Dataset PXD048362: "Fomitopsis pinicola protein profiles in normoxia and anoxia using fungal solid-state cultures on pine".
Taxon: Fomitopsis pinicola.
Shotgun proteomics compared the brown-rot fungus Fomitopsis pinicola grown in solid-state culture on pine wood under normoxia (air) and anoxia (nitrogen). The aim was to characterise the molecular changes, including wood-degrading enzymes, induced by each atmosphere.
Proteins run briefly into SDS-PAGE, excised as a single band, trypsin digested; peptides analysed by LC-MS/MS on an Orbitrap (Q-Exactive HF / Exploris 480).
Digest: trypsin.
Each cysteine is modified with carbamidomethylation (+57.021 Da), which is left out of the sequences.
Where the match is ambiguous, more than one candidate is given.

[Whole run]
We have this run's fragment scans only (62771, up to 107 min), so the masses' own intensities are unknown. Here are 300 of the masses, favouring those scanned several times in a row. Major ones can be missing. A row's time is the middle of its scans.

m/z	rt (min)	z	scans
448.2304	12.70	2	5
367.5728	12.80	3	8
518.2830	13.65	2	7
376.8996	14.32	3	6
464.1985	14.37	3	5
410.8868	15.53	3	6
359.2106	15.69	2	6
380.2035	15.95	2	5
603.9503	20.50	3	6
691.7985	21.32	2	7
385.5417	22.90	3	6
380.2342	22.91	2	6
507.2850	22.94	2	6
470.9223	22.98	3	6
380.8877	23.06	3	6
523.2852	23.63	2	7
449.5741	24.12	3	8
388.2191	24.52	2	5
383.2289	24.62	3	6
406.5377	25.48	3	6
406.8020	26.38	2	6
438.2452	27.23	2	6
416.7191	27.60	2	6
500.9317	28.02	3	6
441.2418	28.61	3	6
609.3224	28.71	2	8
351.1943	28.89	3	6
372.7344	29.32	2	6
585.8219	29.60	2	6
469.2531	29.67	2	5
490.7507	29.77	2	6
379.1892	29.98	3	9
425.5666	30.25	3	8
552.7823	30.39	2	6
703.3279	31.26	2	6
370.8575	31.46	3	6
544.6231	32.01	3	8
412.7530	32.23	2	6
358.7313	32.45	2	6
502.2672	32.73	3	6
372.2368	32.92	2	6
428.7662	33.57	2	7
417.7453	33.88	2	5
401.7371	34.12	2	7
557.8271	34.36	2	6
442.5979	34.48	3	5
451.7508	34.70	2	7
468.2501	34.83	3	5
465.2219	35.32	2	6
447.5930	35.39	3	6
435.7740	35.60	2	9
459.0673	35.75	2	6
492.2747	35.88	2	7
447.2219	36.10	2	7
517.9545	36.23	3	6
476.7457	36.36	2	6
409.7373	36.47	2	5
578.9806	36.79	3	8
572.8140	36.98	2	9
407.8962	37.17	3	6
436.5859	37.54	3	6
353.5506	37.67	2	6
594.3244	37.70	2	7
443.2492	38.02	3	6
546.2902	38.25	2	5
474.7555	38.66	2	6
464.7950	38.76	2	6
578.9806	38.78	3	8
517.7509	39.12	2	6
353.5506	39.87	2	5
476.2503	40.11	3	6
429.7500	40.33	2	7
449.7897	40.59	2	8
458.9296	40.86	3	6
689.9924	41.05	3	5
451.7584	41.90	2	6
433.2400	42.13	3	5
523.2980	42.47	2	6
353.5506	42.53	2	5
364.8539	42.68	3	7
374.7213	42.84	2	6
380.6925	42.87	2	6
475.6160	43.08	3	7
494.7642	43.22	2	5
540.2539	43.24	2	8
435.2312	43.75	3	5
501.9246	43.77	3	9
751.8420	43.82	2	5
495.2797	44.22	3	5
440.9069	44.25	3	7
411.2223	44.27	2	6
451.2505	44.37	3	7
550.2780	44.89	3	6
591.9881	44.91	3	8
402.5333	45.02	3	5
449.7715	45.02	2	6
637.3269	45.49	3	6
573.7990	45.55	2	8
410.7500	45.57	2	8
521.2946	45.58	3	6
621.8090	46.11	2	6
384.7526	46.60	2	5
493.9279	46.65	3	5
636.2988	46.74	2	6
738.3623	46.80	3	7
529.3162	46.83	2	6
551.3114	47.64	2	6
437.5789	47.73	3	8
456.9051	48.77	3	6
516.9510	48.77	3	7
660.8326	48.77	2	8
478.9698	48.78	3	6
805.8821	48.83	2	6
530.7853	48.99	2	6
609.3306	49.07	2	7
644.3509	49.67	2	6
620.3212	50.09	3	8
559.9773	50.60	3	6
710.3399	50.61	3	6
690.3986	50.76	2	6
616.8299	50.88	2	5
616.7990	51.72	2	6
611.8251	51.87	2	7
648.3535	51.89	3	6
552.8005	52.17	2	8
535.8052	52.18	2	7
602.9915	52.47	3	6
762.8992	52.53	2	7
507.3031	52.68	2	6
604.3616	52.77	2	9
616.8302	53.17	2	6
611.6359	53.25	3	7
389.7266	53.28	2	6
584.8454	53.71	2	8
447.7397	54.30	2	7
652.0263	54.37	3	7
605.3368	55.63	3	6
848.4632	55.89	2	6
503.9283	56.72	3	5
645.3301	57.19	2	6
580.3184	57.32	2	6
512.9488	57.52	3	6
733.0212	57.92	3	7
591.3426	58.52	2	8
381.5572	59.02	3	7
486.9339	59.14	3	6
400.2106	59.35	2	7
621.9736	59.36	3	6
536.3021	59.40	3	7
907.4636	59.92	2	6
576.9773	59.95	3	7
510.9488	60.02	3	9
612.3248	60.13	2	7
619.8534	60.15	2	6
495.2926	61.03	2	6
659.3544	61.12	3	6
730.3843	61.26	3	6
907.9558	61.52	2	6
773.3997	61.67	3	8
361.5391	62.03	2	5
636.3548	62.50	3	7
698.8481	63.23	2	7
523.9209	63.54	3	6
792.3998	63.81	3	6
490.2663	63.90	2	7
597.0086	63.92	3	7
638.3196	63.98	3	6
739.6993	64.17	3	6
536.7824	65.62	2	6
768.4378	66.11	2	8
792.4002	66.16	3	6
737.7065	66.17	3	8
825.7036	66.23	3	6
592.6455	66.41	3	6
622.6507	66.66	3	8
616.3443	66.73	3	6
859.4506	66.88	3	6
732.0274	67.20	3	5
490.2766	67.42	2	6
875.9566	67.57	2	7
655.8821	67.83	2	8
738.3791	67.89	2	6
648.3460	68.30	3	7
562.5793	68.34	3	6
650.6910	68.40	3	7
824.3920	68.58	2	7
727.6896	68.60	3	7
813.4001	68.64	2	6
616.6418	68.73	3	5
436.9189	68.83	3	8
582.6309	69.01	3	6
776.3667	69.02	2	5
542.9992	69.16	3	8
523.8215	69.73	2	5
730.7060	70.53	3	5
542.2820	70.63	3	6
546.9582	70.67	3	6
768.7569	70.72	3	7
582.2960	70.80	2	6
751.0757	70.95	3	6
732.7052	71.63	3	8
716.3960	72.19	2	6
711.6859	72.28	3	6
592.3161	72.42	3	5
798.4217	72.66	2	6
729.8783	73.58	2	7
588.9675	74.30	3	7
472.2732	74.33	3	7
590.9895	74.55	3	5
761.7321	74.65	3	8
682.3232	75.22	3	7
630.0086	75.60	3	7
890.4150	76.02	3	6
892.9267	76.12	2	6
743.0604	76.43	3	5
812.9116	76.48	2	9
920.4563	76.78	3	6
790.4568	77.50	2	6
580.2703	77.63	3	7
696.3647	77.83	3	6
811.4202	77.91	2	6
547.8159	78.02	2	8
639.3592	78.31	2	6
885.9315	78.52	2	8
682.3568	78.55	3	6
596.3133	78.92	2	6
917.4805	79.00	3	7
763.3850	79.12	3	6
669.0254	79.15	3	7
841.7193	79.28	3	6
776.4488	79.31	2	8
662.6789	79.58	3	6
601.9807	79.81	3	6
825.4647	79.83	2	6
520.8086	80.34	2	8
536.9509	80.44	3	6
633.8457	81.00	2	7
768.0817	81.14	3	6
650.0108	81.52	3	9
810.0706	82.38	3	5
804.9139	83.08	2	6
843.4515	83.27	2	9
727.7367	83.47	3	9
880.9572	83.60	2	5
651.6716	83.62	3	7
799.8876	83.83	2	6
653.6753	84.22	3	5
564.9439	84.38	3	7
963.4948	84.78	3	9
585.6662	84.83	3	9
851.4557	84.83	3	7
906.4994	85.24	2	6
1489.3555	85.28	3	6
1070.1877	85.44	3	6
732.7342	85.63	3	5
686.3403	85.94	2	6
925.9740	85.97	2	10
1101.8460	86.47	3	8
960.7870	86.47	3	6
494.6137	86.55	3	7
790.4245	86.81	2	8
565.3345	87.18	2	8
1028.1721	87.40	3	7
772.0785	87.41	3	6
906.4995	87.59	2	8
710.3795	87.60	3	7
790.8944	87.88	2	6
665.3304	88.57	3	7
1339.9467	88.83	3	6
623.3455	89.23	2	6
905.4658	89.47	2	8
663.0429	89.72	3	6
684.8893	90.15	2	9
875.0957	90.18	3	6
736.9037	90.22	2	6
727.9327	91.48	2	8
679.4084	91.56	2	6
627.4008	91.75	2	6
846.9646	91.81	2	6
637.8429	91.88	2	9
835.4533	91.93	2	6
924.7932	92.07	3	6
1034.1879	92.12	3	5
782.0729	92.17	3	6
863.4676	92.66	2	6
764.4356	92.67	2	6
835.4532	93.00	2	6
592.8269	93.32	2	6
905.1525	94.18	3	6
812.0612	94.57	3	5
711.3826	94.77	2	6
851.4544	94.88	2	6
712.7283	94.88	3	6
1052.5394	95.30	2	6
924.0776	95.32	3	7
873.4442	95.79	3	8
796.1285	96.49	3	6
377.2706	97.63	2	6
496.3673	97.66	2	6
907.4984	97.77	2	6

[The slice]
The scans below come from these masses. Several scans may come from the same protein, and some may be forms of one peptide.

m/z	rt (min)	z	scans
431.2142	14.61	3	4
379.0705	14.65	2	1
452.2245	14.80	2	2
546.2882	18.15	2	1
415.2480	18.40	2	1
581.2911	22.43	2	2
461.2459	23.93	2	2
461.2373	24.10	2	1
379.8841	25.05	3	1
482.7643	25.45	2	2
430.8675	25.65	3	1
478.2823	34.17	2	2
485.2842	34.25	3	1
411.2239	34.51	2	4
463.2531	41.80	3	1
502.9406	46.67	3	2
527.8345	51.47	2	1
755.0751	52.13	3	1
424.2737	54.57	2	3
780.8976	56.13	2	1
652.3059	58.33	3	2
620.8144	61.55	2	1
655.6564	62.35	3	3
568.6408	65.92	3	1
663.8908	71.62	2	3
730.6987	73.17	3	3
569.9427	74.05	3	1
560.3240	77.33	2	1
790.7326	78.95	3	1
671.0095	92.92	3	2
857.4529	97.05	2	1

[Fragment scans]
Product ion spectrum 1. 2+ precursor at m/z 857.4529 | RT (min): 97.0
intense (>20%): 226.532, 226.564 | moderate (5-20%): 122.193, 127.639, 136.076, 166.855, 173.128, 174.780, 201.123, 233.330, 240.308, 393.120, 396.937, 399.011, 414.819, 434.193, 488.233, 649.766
Assignment: SLATSIYYLLTPDEK
Reliability: 60%
Identified fragments:
ion	m/z
y4	488.233
a2	173.128
b2	201.123
imm Y	136.076

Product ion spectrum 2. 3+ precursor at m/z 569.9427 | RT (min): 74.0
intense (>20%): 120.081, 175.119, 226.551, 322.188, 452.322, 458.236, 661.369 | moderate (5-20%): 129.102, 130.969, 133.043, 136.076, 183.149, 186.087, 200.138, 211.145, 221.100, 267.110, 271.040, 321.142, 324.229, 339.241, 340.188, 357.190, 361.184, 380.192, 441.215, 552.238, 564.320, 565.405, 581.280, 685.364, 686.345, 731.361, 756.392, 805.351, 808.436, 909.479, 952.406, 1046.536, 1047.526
Assignment: EHLYFDFANLPADR
Reliability: 99%
Identified fragments:
ion	m/z
y4	458.236
imm F	120.081
y1	175.119
b6	805.351
y6	685.364
int(LP)	211.145
b3	380.192
b2	267.110
y3	361.184
b7	952.406
int(LP-CO)	183.149
int(AN)	186.087
y4-NH3	441.215
y7	756.392
imm Y	136.076

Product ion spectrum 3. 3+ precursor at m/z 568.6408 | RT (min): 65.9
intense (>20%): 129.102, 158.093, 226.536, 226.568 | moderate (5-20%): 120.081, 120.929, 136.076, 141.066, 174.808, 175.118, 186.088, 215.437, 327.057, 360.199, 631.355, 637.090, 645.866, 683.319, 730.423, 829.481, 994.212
Assignment: NAFDLEGKVVGTIGAGR
Reliability: 90%
Identified fragments:
ion	m/z
a2	158.093
y7	631.355
y4	360.199
imm F	120.081
y8	730.423
y9	829.481
b2	186.088
y1	175.118

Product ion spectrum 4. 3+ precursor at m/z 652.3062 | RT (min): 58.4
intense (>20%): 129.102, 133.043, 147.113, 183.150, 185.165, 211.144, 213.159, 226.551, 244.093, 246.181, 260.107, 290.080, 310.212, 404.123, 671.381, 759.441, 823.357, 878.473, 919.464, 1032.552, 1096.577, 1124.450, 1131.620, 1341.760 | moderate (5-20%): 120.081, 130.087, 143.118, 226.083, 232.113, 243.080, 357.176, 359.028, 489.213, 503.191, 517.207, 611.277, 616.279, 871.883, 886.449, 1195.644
Assignment: LVIDFDKGEDPDDAYSR
Reliability: 90%
Identified fragments:
ion	m/z
a2	185.165
y7	823.357
b2	213.159
y10	1124.450
y15++	871.883
imm F	120.081
y5	611.277

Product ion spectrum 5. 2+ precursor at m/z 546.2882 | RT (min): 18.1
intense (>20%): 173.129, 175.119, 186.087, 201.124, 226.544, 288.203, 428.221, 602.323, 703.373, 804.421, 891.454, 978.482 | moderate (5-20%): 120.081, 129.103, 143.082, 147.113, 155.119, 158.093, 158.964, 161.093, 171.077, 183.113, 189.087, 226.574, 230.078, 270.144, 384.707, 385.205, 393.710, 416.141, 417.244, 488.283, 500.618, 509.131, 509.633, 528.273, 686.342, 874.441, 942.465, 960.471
Assignment: LSSTTNAEIR
Reliability: 99%
Identified fragments:
ion	m/z
y8	891.454
y9	978.482
y2	288.203
y6	703.373
a2	173.129
y1	175.119
b2	201.124
y7	804.421
y5	602.323
int(NA)	186.087
y4	488.283
b2-H2O	183.113
y1-NH3	158.093
b3-H2O	270.144
y3	417.244
y9-H2O	960.471
int(ST-H2O)	171.077
int(ST-CO)	161.093
int(ST)	189.087
y6-NH3	686.342
y7-H2O++	393.710

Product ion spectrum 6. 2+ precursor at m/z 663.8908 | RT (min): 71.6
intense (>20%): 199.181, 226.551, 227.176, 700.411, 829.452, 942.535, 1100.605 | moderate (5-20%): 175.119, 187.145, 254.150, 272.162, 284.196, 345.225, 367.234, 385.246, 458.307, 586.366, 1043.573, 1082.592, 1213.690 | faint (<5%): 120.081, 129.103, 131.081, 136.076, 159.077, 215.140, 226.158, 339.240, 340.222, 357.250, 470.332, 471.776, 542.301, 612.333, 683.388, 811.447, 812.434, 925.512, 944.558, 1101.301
Assignment: LLGTIENQLGLR
Reliability: 99%
Identified fragments:
ion	m/z
y10	1100.605
a2	199.181
y7	829.452
y8	942.535
y6	700.411
b2	227.176
y3	345.225
int(LGT-H2O)	254.150
y9	1043.573
y1	175.119
y10-H2O	1082.592
b4-H2O	367.234
y4	458.307
b3	284.196
y11	1213.690
b4	385.246
int(TI-CO)	187.145
int(LGT)	272.162
y5	586.366
int(TI)	215.140
int(GT)	159.077
y7-NH3	812.434
y8++	471.776
y7-H2O	811.447
int(GT-CO)	131.081
y8-NH3	925.512
y6-NH3	683.388
a4	357.250

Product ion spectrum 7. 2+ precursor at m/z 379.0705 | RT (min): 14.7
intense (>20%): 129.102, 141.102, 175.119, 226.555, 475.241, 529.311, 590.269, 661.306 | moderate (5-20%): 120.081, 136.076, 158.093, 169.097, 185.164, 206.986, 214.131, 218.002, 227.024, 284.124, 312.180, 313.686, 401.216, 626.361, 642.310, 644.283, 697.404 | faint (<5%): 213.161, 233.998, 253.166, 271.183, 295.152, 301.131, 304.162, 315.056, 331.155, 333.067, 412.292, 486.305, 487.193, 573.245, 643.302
Assignment: no confident match

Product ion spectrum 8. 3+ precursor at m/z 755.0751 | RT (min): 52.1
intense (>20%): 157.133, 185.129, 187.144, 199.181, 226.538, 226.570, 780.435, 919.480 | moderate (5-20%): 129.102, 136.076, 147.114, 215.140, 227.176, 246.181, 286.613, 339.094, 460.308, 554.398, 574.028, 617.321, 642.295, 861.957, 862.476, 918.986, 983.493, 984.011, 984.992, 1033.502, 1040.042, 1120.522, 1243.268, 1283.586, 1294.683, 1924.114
Assignment: AILENYFAGRPQKAEDTIVK
Reliability: 90%
Identified fragments:
ion	m/z
a2	157.133
b2	185.129
y16++ isotope	919.480
b14++	780.435
y17++	983.493
y16++	918.986
y18++	1040.042
imm Y	136.076
y1	147.114
y15++	861.957
y4	460.308
y1-H2O	129.102
y2	246.181

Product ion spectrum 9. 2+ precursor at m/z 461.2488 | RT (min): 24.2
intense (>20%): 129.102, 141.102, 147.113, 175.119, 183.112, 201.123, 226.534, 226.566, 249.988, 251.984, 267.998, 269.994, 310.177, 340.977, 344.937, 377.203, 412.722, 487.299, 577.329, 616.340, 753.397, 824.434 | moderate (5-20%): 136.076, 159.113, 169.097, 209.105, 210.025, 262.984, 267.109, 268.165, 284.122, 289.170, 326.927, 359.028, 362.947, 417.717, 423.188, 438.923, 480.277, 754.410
Assignment: PAHEQIAR
Reliability: 98%
Identified fragments:
ion	m/z
y6++	377.203
y5	616.340
y1	175.119
y7	824.434
y6	753.397
y4	487.299
a2	141.102
y7++	412.722
b2	169.097

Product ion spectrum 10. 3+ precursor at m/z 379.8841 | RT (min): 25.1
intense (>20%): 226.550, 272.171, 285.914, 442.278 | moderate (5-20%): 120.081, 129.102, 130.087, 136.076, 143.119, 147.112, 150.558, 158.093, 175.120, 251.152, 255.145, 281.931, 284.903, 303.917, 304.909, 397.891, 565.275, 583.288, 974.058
Assignment: LHSTSGIGLPR
Reliability: 30%
Other possibilities: IHSTSGIGLPR, 30%; IHSTSGLGLPR, 30%
The sequence fits with Ile and with Leu.
Identified fragments for the first candidate:
ion	m/z
y4	442.278
y2	272.171
b6	583.288
y1	175.120
b2	251.152
y2-NH3	255.145
b6-H2O	565.275
y1-NH3	158.093

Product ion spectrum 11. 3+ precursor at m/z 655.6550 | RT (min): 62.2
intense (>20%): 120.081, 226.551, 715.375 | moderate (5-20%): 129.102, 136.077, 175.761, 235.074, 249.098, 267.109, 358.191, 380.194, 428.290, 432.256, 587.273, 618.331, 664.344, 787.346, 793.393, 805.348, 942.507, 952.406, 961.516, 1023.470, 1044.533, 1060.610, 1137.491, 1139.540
Compared with scan 2, the neutral mass is about 257.14 Da heavier. The peaks in common include that scan's b2, b3, b6 and b7. Shifted by that mass: that scan's y1 to 432.256 (y3 here), y3 to 618.331 (y5 here), y4 to 715.375 (y6 here), y6 to 942.507 (y8 here).
Assignment: EHLYFDFANLPADREK
Reliability: 99%
Identified fragments:
ion	m/z
y6	715.375
imm F	120.081
y13++	793.393
b2	267.109
imm Y	136.077
b3	380.194
y1-H2O	129.102
b2-H2O	249.098
y6++	358.191
b8	1023.470
y8	942.507
b6-H2O	787.346
b6	805.348
b7	952.406
b9	1137.491
y5	618.331
y3	432.256

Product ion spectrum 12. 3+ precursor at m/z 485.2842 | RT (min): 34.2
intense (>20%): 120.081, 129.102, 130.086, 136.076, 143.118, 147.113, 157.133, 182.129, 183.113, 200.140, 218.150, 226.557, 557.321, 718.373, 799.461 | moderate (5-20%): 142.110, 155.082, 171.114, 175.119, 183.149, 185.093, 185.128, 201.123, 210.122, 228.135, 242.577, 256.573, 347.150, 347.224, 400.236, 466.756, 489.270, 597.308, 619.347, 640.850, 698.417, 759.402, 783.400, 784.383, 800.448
Assignment: QVIAGSVTHTLTVK
Reliability: 90%
Identified fragments:
ion	m/z
y1-H2O	129.102
y1	147.113
y1-NH3	130.086
y11++	557.321
a2	200.140
y7	799.461
y6	698.417
b2-H2O	210.122
y7++	400.236
b2	228.135
y3	347.224

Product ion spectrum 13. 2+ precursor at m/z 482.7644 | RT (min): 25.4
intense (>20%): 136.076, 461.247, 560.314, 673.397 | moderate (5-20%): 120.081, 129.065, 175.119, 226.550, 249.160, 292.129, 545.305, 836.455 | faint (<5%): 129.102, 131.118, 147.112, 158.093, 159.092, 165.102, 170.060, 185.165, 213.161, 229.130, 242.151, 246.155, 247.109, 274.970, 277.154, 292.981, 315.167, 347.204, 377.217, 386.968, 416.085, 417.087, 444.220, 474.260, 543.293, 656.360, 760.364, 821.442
Assignment: GAYLVNTAR
Reliability: 99%
Identified fragments:
ion	m/z
imm Y	136.076
y5	560.314
y6	673.397
y4	461.247
b3	292.129
int(YL-CO)	249.160
y7	836.455
y1	175.119
b2	129.065
int(YL)	277.154
y3	347.204
y2	246.155
y4-NH3	444.220
int(LV-CO)	185.165
y5-NH3	543.293
int(VNT)	315.167
int(LV)	213.161
y1-NH3	158.093
y2-NH3	229.130

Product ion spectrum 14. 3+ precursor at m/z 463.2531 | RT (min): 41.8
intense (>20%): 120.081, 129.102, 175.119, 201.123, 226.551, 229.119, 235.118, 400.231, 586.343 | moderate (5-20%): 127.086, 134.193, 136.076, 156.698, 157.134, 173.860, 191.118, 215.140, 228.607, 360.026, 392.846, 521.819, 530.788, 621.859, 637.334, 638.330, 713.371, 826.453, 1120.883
Assignment: DLVPHINAQPAGR
Reliability: 99%
Identified fragments:
ion	m/z
a2	201.123
y4	400.231
y1	175.119
b2	229.119
y8	826.453
y7	713.371
y10++	530.788

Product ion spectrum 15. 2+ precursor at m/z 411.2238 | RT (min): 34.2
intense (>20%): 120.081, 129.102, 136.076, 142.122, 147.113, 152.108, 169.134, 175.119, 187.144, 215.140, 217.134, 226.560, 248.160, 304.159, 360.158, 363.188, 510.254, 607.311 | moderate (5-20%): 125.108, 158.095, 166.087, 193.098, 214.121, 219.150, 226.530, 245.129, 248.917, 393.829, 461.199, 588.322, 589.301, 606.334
Assignment: LTPFDTK
Reliability: 98%
Identified fragments:
ion	m/z
a2	187.144
y5	607.311
imm F	120.081
y2	248.160
int(PFD)	360.158
b2	215.140
y1-H2O	129.102
y5++	304.159
y3	363.188
int(PF-CO)	217.134
y1	147.113
y4	510.254
y5-H2O	589.301
int(PF)	245.129

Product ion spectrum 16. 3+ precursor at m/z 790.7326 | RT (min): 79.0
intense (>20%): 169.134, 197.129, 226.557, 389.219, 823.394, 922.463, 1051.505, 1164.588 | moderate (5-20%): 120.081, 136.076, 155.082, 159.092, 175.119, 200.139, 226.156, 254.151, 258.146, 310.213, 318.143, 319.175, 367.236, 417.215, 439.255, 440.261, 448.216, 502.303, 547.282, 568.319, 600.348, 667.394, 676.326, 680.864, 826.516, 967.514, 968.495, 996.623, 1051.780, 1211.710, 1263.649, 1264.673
Assignment: AALESGQLAGYAGDVWNVQPAPR
Reliability: 60%
Identified fragments:
ion	m/z
y10-NH3	1164.588
y4	440.261
imm Y	136.076
y5	568.319
y8	967.514
imm W	159.092
y1	175.119
y6	667.394
Probable second peptide in the scan: YGPVIEVFEVEGSR, 2+, precursor 790.90. Ions: b3 318.143, y3 319.175, b4 417.215, y4 448.216, y5 547.282, y6 676.326, y7 823.394, y8 922.463, y9 1051.505

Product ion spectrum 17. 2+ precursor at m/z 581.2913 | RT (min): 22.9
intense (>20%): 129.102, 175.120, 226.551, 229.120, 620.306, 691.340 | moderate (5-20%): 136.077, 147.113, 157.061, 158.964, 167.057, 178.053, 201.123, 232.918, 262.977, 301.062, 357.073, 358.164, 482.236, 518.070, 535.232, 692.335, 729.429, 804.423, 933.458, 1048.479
Assignment: LDELATQSER
Reliability: 99%
Identified fragments:
ion	m/z
y5	620.306
y6	691.340
b2	229.120
y1	175.120
y8	933.458
b3	358.164
y7	804.423
a2	201.123
y9	1048.479

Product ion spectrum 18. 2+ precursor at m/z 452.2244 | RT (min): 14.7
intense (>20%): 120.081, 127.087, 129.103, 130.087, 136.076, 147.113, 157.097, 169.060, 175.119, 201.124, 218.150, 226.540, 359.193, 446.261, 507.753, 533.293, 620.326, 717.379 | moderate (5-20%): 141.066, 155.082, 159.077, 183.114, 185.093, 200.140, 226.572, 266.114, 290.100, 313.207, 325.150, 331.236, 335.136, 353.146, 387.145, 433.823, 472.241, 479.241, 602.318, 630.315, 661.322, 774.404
Assignment: EGPSSDLAK
Reliability: 99%
Identified fragments:
ion	m/z
y6	620.326
y7++	359.193
y1	147.113
y1-H2O	129.103
y5	533.293
int(PS-CO)	157.097
y2	218.150
y1-NH3	130.087
y2-NH3	201.124
b2-H2O	169.060
y7	717.379
y4	446.261
int(GP-CO)	127.087
int(PS)	185.093
y3	331.236
b3-H2O	266.114
y6-H2O	602.318
a2	159.077
int(GP)	155.082
y8	774.404
int(SSD)	290.100
b4-H2O	353.146
y2-H2O	200.140

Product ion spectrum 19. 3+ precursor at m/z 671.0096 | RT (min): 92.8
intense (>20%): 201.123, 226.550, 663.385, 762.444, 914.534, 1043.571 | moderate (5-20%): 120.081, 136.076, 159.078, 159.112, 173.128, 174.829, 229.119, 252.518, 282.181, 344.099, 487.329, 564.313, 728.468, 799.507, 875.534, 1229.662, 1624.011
Assignment: ASDLEAYGSNQIVVFLER
Reliability: 90%
Identified fragments:
ion	m/z
y6	762.444
y5	663.385
y4	564.313
y7	875.534
imm F	120.081
imm Y	136.076
b2	159.078
Probable second peptide in the scan: LSVEDALQQVLK, 2+, precursor 671.88. Ions: b2 201.123, y6 728.468, y7 799.507, y8 914.534, y9 1043.571

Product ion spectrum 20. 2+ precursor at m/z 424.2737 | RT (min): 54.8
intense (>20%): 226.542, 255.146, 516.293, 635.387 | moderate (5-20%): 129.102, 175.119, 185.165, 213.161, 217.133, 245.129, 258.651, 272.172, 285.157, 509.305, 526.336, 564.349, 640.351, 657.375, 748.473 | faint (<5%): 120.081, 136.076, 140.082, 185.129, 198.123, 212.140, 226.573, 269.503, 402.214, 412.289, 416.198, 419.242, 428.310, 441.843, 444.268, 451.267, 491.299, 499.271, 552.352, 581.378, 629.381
Assignment: VLAILYR
Reliability: 98%
Identified fragments:
ion	m/z
y5	635.387
a2	185.165
y1	175.119
y4	564.349
b2	213.161
y6	748.473
y3	451.267
imm Y	136.076
Probable second peptide in the scan: KLAVNMVPFPR, 3+, precursor 424.58. Ions: y2 272.172, b4 412.289, y3 419.242, y4 516.293, b5 526.336, b6 657.375

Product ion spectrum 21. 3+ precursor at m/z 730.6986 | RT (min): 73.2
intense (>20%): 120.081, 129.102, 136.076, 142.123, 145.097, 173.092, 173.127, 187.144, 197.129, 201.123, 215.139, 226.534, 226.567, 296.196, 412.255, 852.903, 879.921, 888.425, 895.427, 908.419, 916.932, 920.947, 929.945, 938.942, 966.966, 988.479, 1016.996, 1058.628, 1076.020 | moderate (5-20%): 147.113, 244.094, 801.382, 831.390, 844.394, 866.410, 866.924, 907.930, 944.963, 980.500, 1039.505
Assignment: no reliable match

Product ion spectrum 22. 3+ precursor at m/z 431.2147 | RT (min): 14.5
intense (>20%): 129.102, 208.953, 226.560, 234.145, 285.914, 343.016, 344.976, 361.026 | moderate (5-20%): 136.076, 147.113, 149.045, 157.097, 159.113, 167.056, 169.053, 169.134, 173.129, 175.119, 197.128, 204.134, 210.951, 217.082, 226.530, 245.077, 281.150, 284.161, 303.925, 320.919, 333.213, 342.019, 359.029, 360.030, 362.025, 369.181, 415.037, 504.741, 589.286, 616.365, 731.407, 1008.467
Assignment: VSPPSDGPVHDGK
Reliability: 90%
Identified fragments:
ion	m/z
y1-H2O	129.102
y11+++	369.181
y2	204.134
y10++	504.741
y1	147.113
y10	1008.467
b3	284.161
a2	159.113

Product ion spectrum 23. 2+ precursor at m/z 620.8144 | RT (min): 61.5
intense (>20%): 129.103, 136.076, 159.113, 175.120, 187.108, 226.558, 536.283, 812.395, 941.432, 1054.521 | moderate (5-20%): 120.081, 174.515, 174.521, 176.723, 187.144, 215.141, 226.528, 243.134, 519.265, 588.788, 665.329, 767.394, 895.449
Assignment: SVLEFEPYTR
Reliability: 99%
Identified fragments:
ion	m/z
a2	159.113
y6	812.395
b2	187.108
y8	1054.521
y7	941.432
y4	536.283
y1	175.120
imm Y	136.076
int(LE)	243.134
imm F	120.081
int(LE-CO)	215.141
y5	665.329

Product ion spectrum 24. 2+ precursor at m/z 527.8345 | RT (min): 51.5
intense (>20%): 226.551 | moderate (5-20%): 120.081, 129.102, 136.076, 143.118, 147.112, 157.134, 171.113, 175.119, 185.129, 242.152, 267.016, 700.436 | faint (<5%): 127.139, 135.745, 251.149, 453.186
Assignment: LAGIAIAQVAK
Reliability: 80%
Identified fragments:
ion	m/z
b3	242.152
y7	700.436
y1-H2O	129.102
b2	185.129
a2	157.134
y1	147.112

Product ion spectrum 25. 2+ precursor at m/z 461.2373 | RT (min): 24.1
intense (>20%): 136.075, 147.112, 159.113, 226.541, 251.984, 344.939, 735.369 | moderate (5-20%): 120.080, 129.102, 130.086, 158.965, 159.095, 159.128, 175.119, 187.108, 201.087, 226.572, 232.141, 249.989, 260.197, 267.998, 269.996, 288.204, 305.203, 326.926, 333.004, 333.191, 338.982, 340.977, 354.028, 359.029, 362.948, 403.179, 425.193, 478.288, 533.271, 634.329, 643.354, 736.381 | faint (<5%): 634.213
Assignment: SVTTAEWK
Reliability: 99%
Identified fragments:
ion	m/z
a2	159.113
y6	735.369
y1	147.112
y2	333.191
y1-H2O	129.102
b2	187.108
y1-NH3	130.086
y5	634.329
y4	533.271

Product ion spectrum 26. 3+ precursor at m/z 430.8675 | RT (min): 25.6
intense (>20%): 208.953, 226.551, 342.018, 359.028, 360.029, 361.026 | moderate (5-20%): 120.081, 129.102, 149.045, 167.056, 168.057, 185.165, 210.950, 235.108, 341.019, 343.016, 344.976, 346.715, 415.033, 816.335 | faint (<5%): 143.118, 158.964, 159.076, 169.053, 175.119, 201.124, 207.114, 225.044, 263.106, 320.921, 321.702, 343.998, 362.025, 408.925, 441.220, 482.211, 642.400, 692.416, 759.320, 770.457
Assignment: VIDFGSACHER
Reliability: 90%
Identified fragments:
ion	m/z
a2	185.165
imm F	120.081
y7	816.335
y8++	482.211
y6	759.320
y1	175.119
y3	441.220

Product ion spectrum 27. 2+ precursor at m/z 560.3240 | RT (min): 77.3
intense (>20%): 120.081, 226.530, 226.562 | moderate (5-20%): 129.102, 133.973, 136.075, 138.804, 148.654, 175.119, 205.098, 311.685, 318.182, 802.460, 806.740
Assignment: FGLIQLVSDK
Reliability: 60%
Identified fragments:
ion	m/z
imm F	120.081
b3	318.182
y1-H2O	129.102
y7	802.460
b2	205.098

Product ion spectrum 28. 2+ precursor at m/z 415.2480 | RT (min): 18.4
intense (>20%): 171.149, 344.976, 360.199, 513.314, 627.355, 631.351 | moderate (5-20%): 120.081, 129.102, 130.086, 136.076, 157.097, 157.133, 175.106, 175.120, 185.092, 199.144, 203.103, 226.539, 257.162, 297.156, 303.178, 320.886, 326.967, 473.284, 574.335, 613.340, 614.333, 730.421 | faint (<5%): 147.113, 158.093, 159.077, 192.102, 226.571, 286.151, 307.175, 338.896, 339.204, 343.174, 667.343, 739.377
Relative to scan 3, this peptide measures about 874.42 Da lighter. The peaks in common include scan 3's y1, y4, y7 and y8.
Assignment: VVGTIGAGR
Reliability: 99%
Identified fragments:
ion	m/z
y7	631.351
a2	171.149
y4	360.199
b2	199.144
y8	730.421
y1	175.120
y5	473.284
y7-H2O	613.340
int(VG-CO)	129.102
int(VG)	157.097
y3	303.178
y6	574.335
y3-NH3	286.151
y1-NH3	158.093
y4-NH3	343.174
int(GT)	159.077
y7-H2O++	307.175
b4-H2O	339.204

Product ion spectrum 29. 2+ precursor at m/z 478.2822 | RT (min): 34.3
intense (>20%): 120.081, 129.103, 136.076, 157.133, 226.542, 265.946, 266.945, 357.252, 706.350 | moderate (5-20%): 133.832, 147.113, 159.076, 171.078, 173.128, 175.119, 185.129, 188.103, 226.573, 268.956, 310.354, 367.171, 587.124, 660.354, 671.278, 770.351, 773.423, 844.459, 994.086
Assignment: unidentified

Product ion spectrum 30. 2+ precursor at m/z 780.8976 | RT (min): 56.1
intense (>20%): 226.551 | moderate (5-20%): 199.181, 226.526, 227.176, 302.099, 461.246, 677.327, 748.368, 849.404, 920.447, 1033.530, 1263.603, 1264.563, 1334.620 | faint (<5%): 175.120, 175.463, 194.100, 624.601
Assignment: LLADDLATATDSAQR
Reliability: 99%
Identified fragments:
ion	m/z
y8	849.404
y9	920.447
a2	199.181
b2	227.176
y13	1334.620
y7	748.368
y6	677.327
y10	1033.530
y12	1263.603
y4	461.246
int(ADD)	302.099
y1	175.120

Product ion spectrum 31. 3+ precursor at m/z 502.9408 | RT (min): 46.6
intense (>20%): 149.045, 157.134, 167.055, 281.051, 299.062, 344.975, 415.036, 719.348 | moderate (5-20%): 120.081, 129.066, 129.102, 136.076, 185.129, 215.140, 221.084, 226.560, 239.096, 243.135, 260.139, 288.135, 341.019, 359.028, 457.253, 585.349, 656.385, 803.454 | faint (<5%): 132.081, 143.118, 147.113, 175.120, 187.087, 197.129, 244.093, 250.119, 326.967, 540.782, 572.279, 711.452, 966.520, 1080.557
Compared with scan 8, this peptide measures about 756.40 Da lighter. Recurring here: scan 8's b2 and y1. Shifted by that mass, divided by the ion's charge: scan 8's y16++ to 540.782 (y9++ here).
Assignment: AILENYFAGRPQK
Reliability: 99%
Identified fragments:
ion	m/z
a2	157.134
y7	803.454
y6	656.385
imm Y	136.076
imm F	120.081
y1-H2O	129.102
b2	185.129
y5	585.349
y9	1080.557
y8	966.520
y9++	540.782
y1	147.113

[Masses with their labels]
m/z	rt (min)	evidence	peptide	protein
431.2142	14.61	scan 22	VSPPSDGPVHDGK	Peptidase M1 leukotriene A4 hydrolase/aminopeptidase C-terminal domain-containing protein (S8FMY8)
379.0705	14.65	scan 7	unknown	-
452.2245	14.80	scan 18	EGPSSDLAK	Formate dehydrogenase (S8F027)
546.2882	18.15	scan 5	LSSTTNAEIR	Peptidase M1 leukotriene A4 hydrolase/aminopeptidase C-terminal domain-containing protein (S8FMY8)
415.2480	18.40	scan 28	VVGTIGAGR	Formate dehydrogenase (S8F027)
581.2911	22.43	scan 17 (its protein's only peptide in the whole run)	LDELATQSER	NAD-binding protein (S8G0S5) (rests on one peptide)
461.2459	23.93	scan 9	PAHEQIAR	Formate dehydrogenase (S8F027)
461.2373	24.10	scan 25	SVTTAEWK	Peptidase M1 leukotriene A4 hydrolase/aminopeptidase C-terminal domain-containing protein (S8FMY8)
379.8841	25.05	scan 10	LHSTSGIGLPR (I or L uncertain)	Cytochrome P450 (A0A165PL26)
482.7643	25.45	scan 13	GAYLVNTAR	Formate dehydrogenase (S8F027)
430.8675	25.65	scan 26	VIDFGSACHER	Protein kinase domain-containing protein (S8EIJ1)
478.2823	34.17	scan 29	unknown	-
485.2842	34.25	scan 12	QVIAGSVTHTLTVK	Peptidase M1 leukotriene A4 hydrolase/aminopeptidase C-terminal domain-containing protein (S8FMY8)
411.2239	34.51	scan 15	LTPFDTK	Formate dehydrogenase (S8F027)
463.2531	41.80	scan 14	DLVPHINAQPAGR	Protein kinase domain-containing protein (S8EIJ1)
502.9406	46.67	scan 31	AILENYFAGRPQK	Formate dehydrogenase (S8F027)
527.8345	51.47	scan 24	LAGIAIAQVAK (uncertain)	Cytochrome P450 (A0A165PL26), if the peptide is right
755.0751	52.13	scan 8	AILENYFAGRPQKAEDTIVK	Formate dehydrogenase (S8F027)
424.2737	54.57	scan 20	VLAILYR	Formate dehydrogenase (S8F027)
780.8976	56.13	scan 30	LLADDLATATDSAQR	DUF985 domain-containing protein (S8DLE7)
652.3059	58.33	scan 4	LVIDFDKGEDPDDAYSR	Peptidase M1 leukotriene A4 hydrolase/aminopeptidase C-terminal domain-containing protein (S8FMY8)
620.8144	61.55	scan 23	SVLEFEPYTR	Cytochrome P450 (A0A165PL26)
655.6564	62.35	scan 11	EHLYFDFANLPADREK	Formate dehydrogenase (S8F027)
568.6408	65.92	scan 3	NAFDLEGKVVGTIGAGR	Formate dehydrogenase (S8F027)
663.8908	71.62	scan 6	LLGTIENQLGLR	Formate dehydrogenase (S8F027)
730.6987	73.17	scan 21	unknown	-
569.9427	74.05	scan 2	EHLYFDFANLPADR	Formate dehydrogenase (S8F027)
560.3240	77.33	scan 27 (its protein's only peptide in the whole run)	FGLIQLVSDK (uncertain)	Regulator of G protein signaling superfamily (A0A165U7C8), if the peptide is right (rests on one peptide)
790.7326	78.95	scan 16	AALESGQLAGYAGDVWNVQPAPR (uncertain)	Formate dehydrogenase (S8F027), if the peptide is right
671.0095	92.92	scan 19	ASDLEAYGSNQIVVFLER	Peptidase M1 leukotriene A4 hydrolase/aminopeptidase C-terminal domain-containing protein (S8FMY8)
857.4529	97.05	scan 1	SLATSIYYLLTPDEK (uncertain)	DUF985 domain-containing protein (S8DLE7), if the peptide is right

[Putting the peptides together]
- Scans 2, 3, 6, 8, 9, 11, 13, 15, 18, 20, 28 and 31: 12 peptides of Formate dehydrogenase (FOMPIDRAFT_1168917, S8F027, Fomitopsis schrenkii). These scans cover residues 3-9, 20-31, 48-56, 138-145, 156-172, 181-203, 248-256 and 327-346 of its 358 residues. Scan 16 may belong here too.
- Scans 4, 5, 12, 19, 22 and 25: 6 peptides of Peptidase M1 leukotriene A4 hydrolase/aminopeptidase C-terminal domain-containing protein (FOMPIDRAFT_1163900, S8FMY8, Fomitopsis schrenkii). These scans cover residues 32-45, 173-185, 377-393, 431-438, 509-526 and 547-556 of its 640 residues.
- Scans 10 and 23: 2 peptides of Cytochrome P450 (DAEQUDRAFT_671483, A0A165PL26, Daedalea quercina). These scans cover residues 144-153 and 411-421 of its 543 residues. Scan 24 may belong here too.
- Scans 14 and 26: 2 peptides of Protein kinase domain-containing protein (FOMPIDRAFT_1112907, S8EIJ1, Fomitopsis schrenkii). These scans cover residues 23-35 and 257-267 of its 894 residues.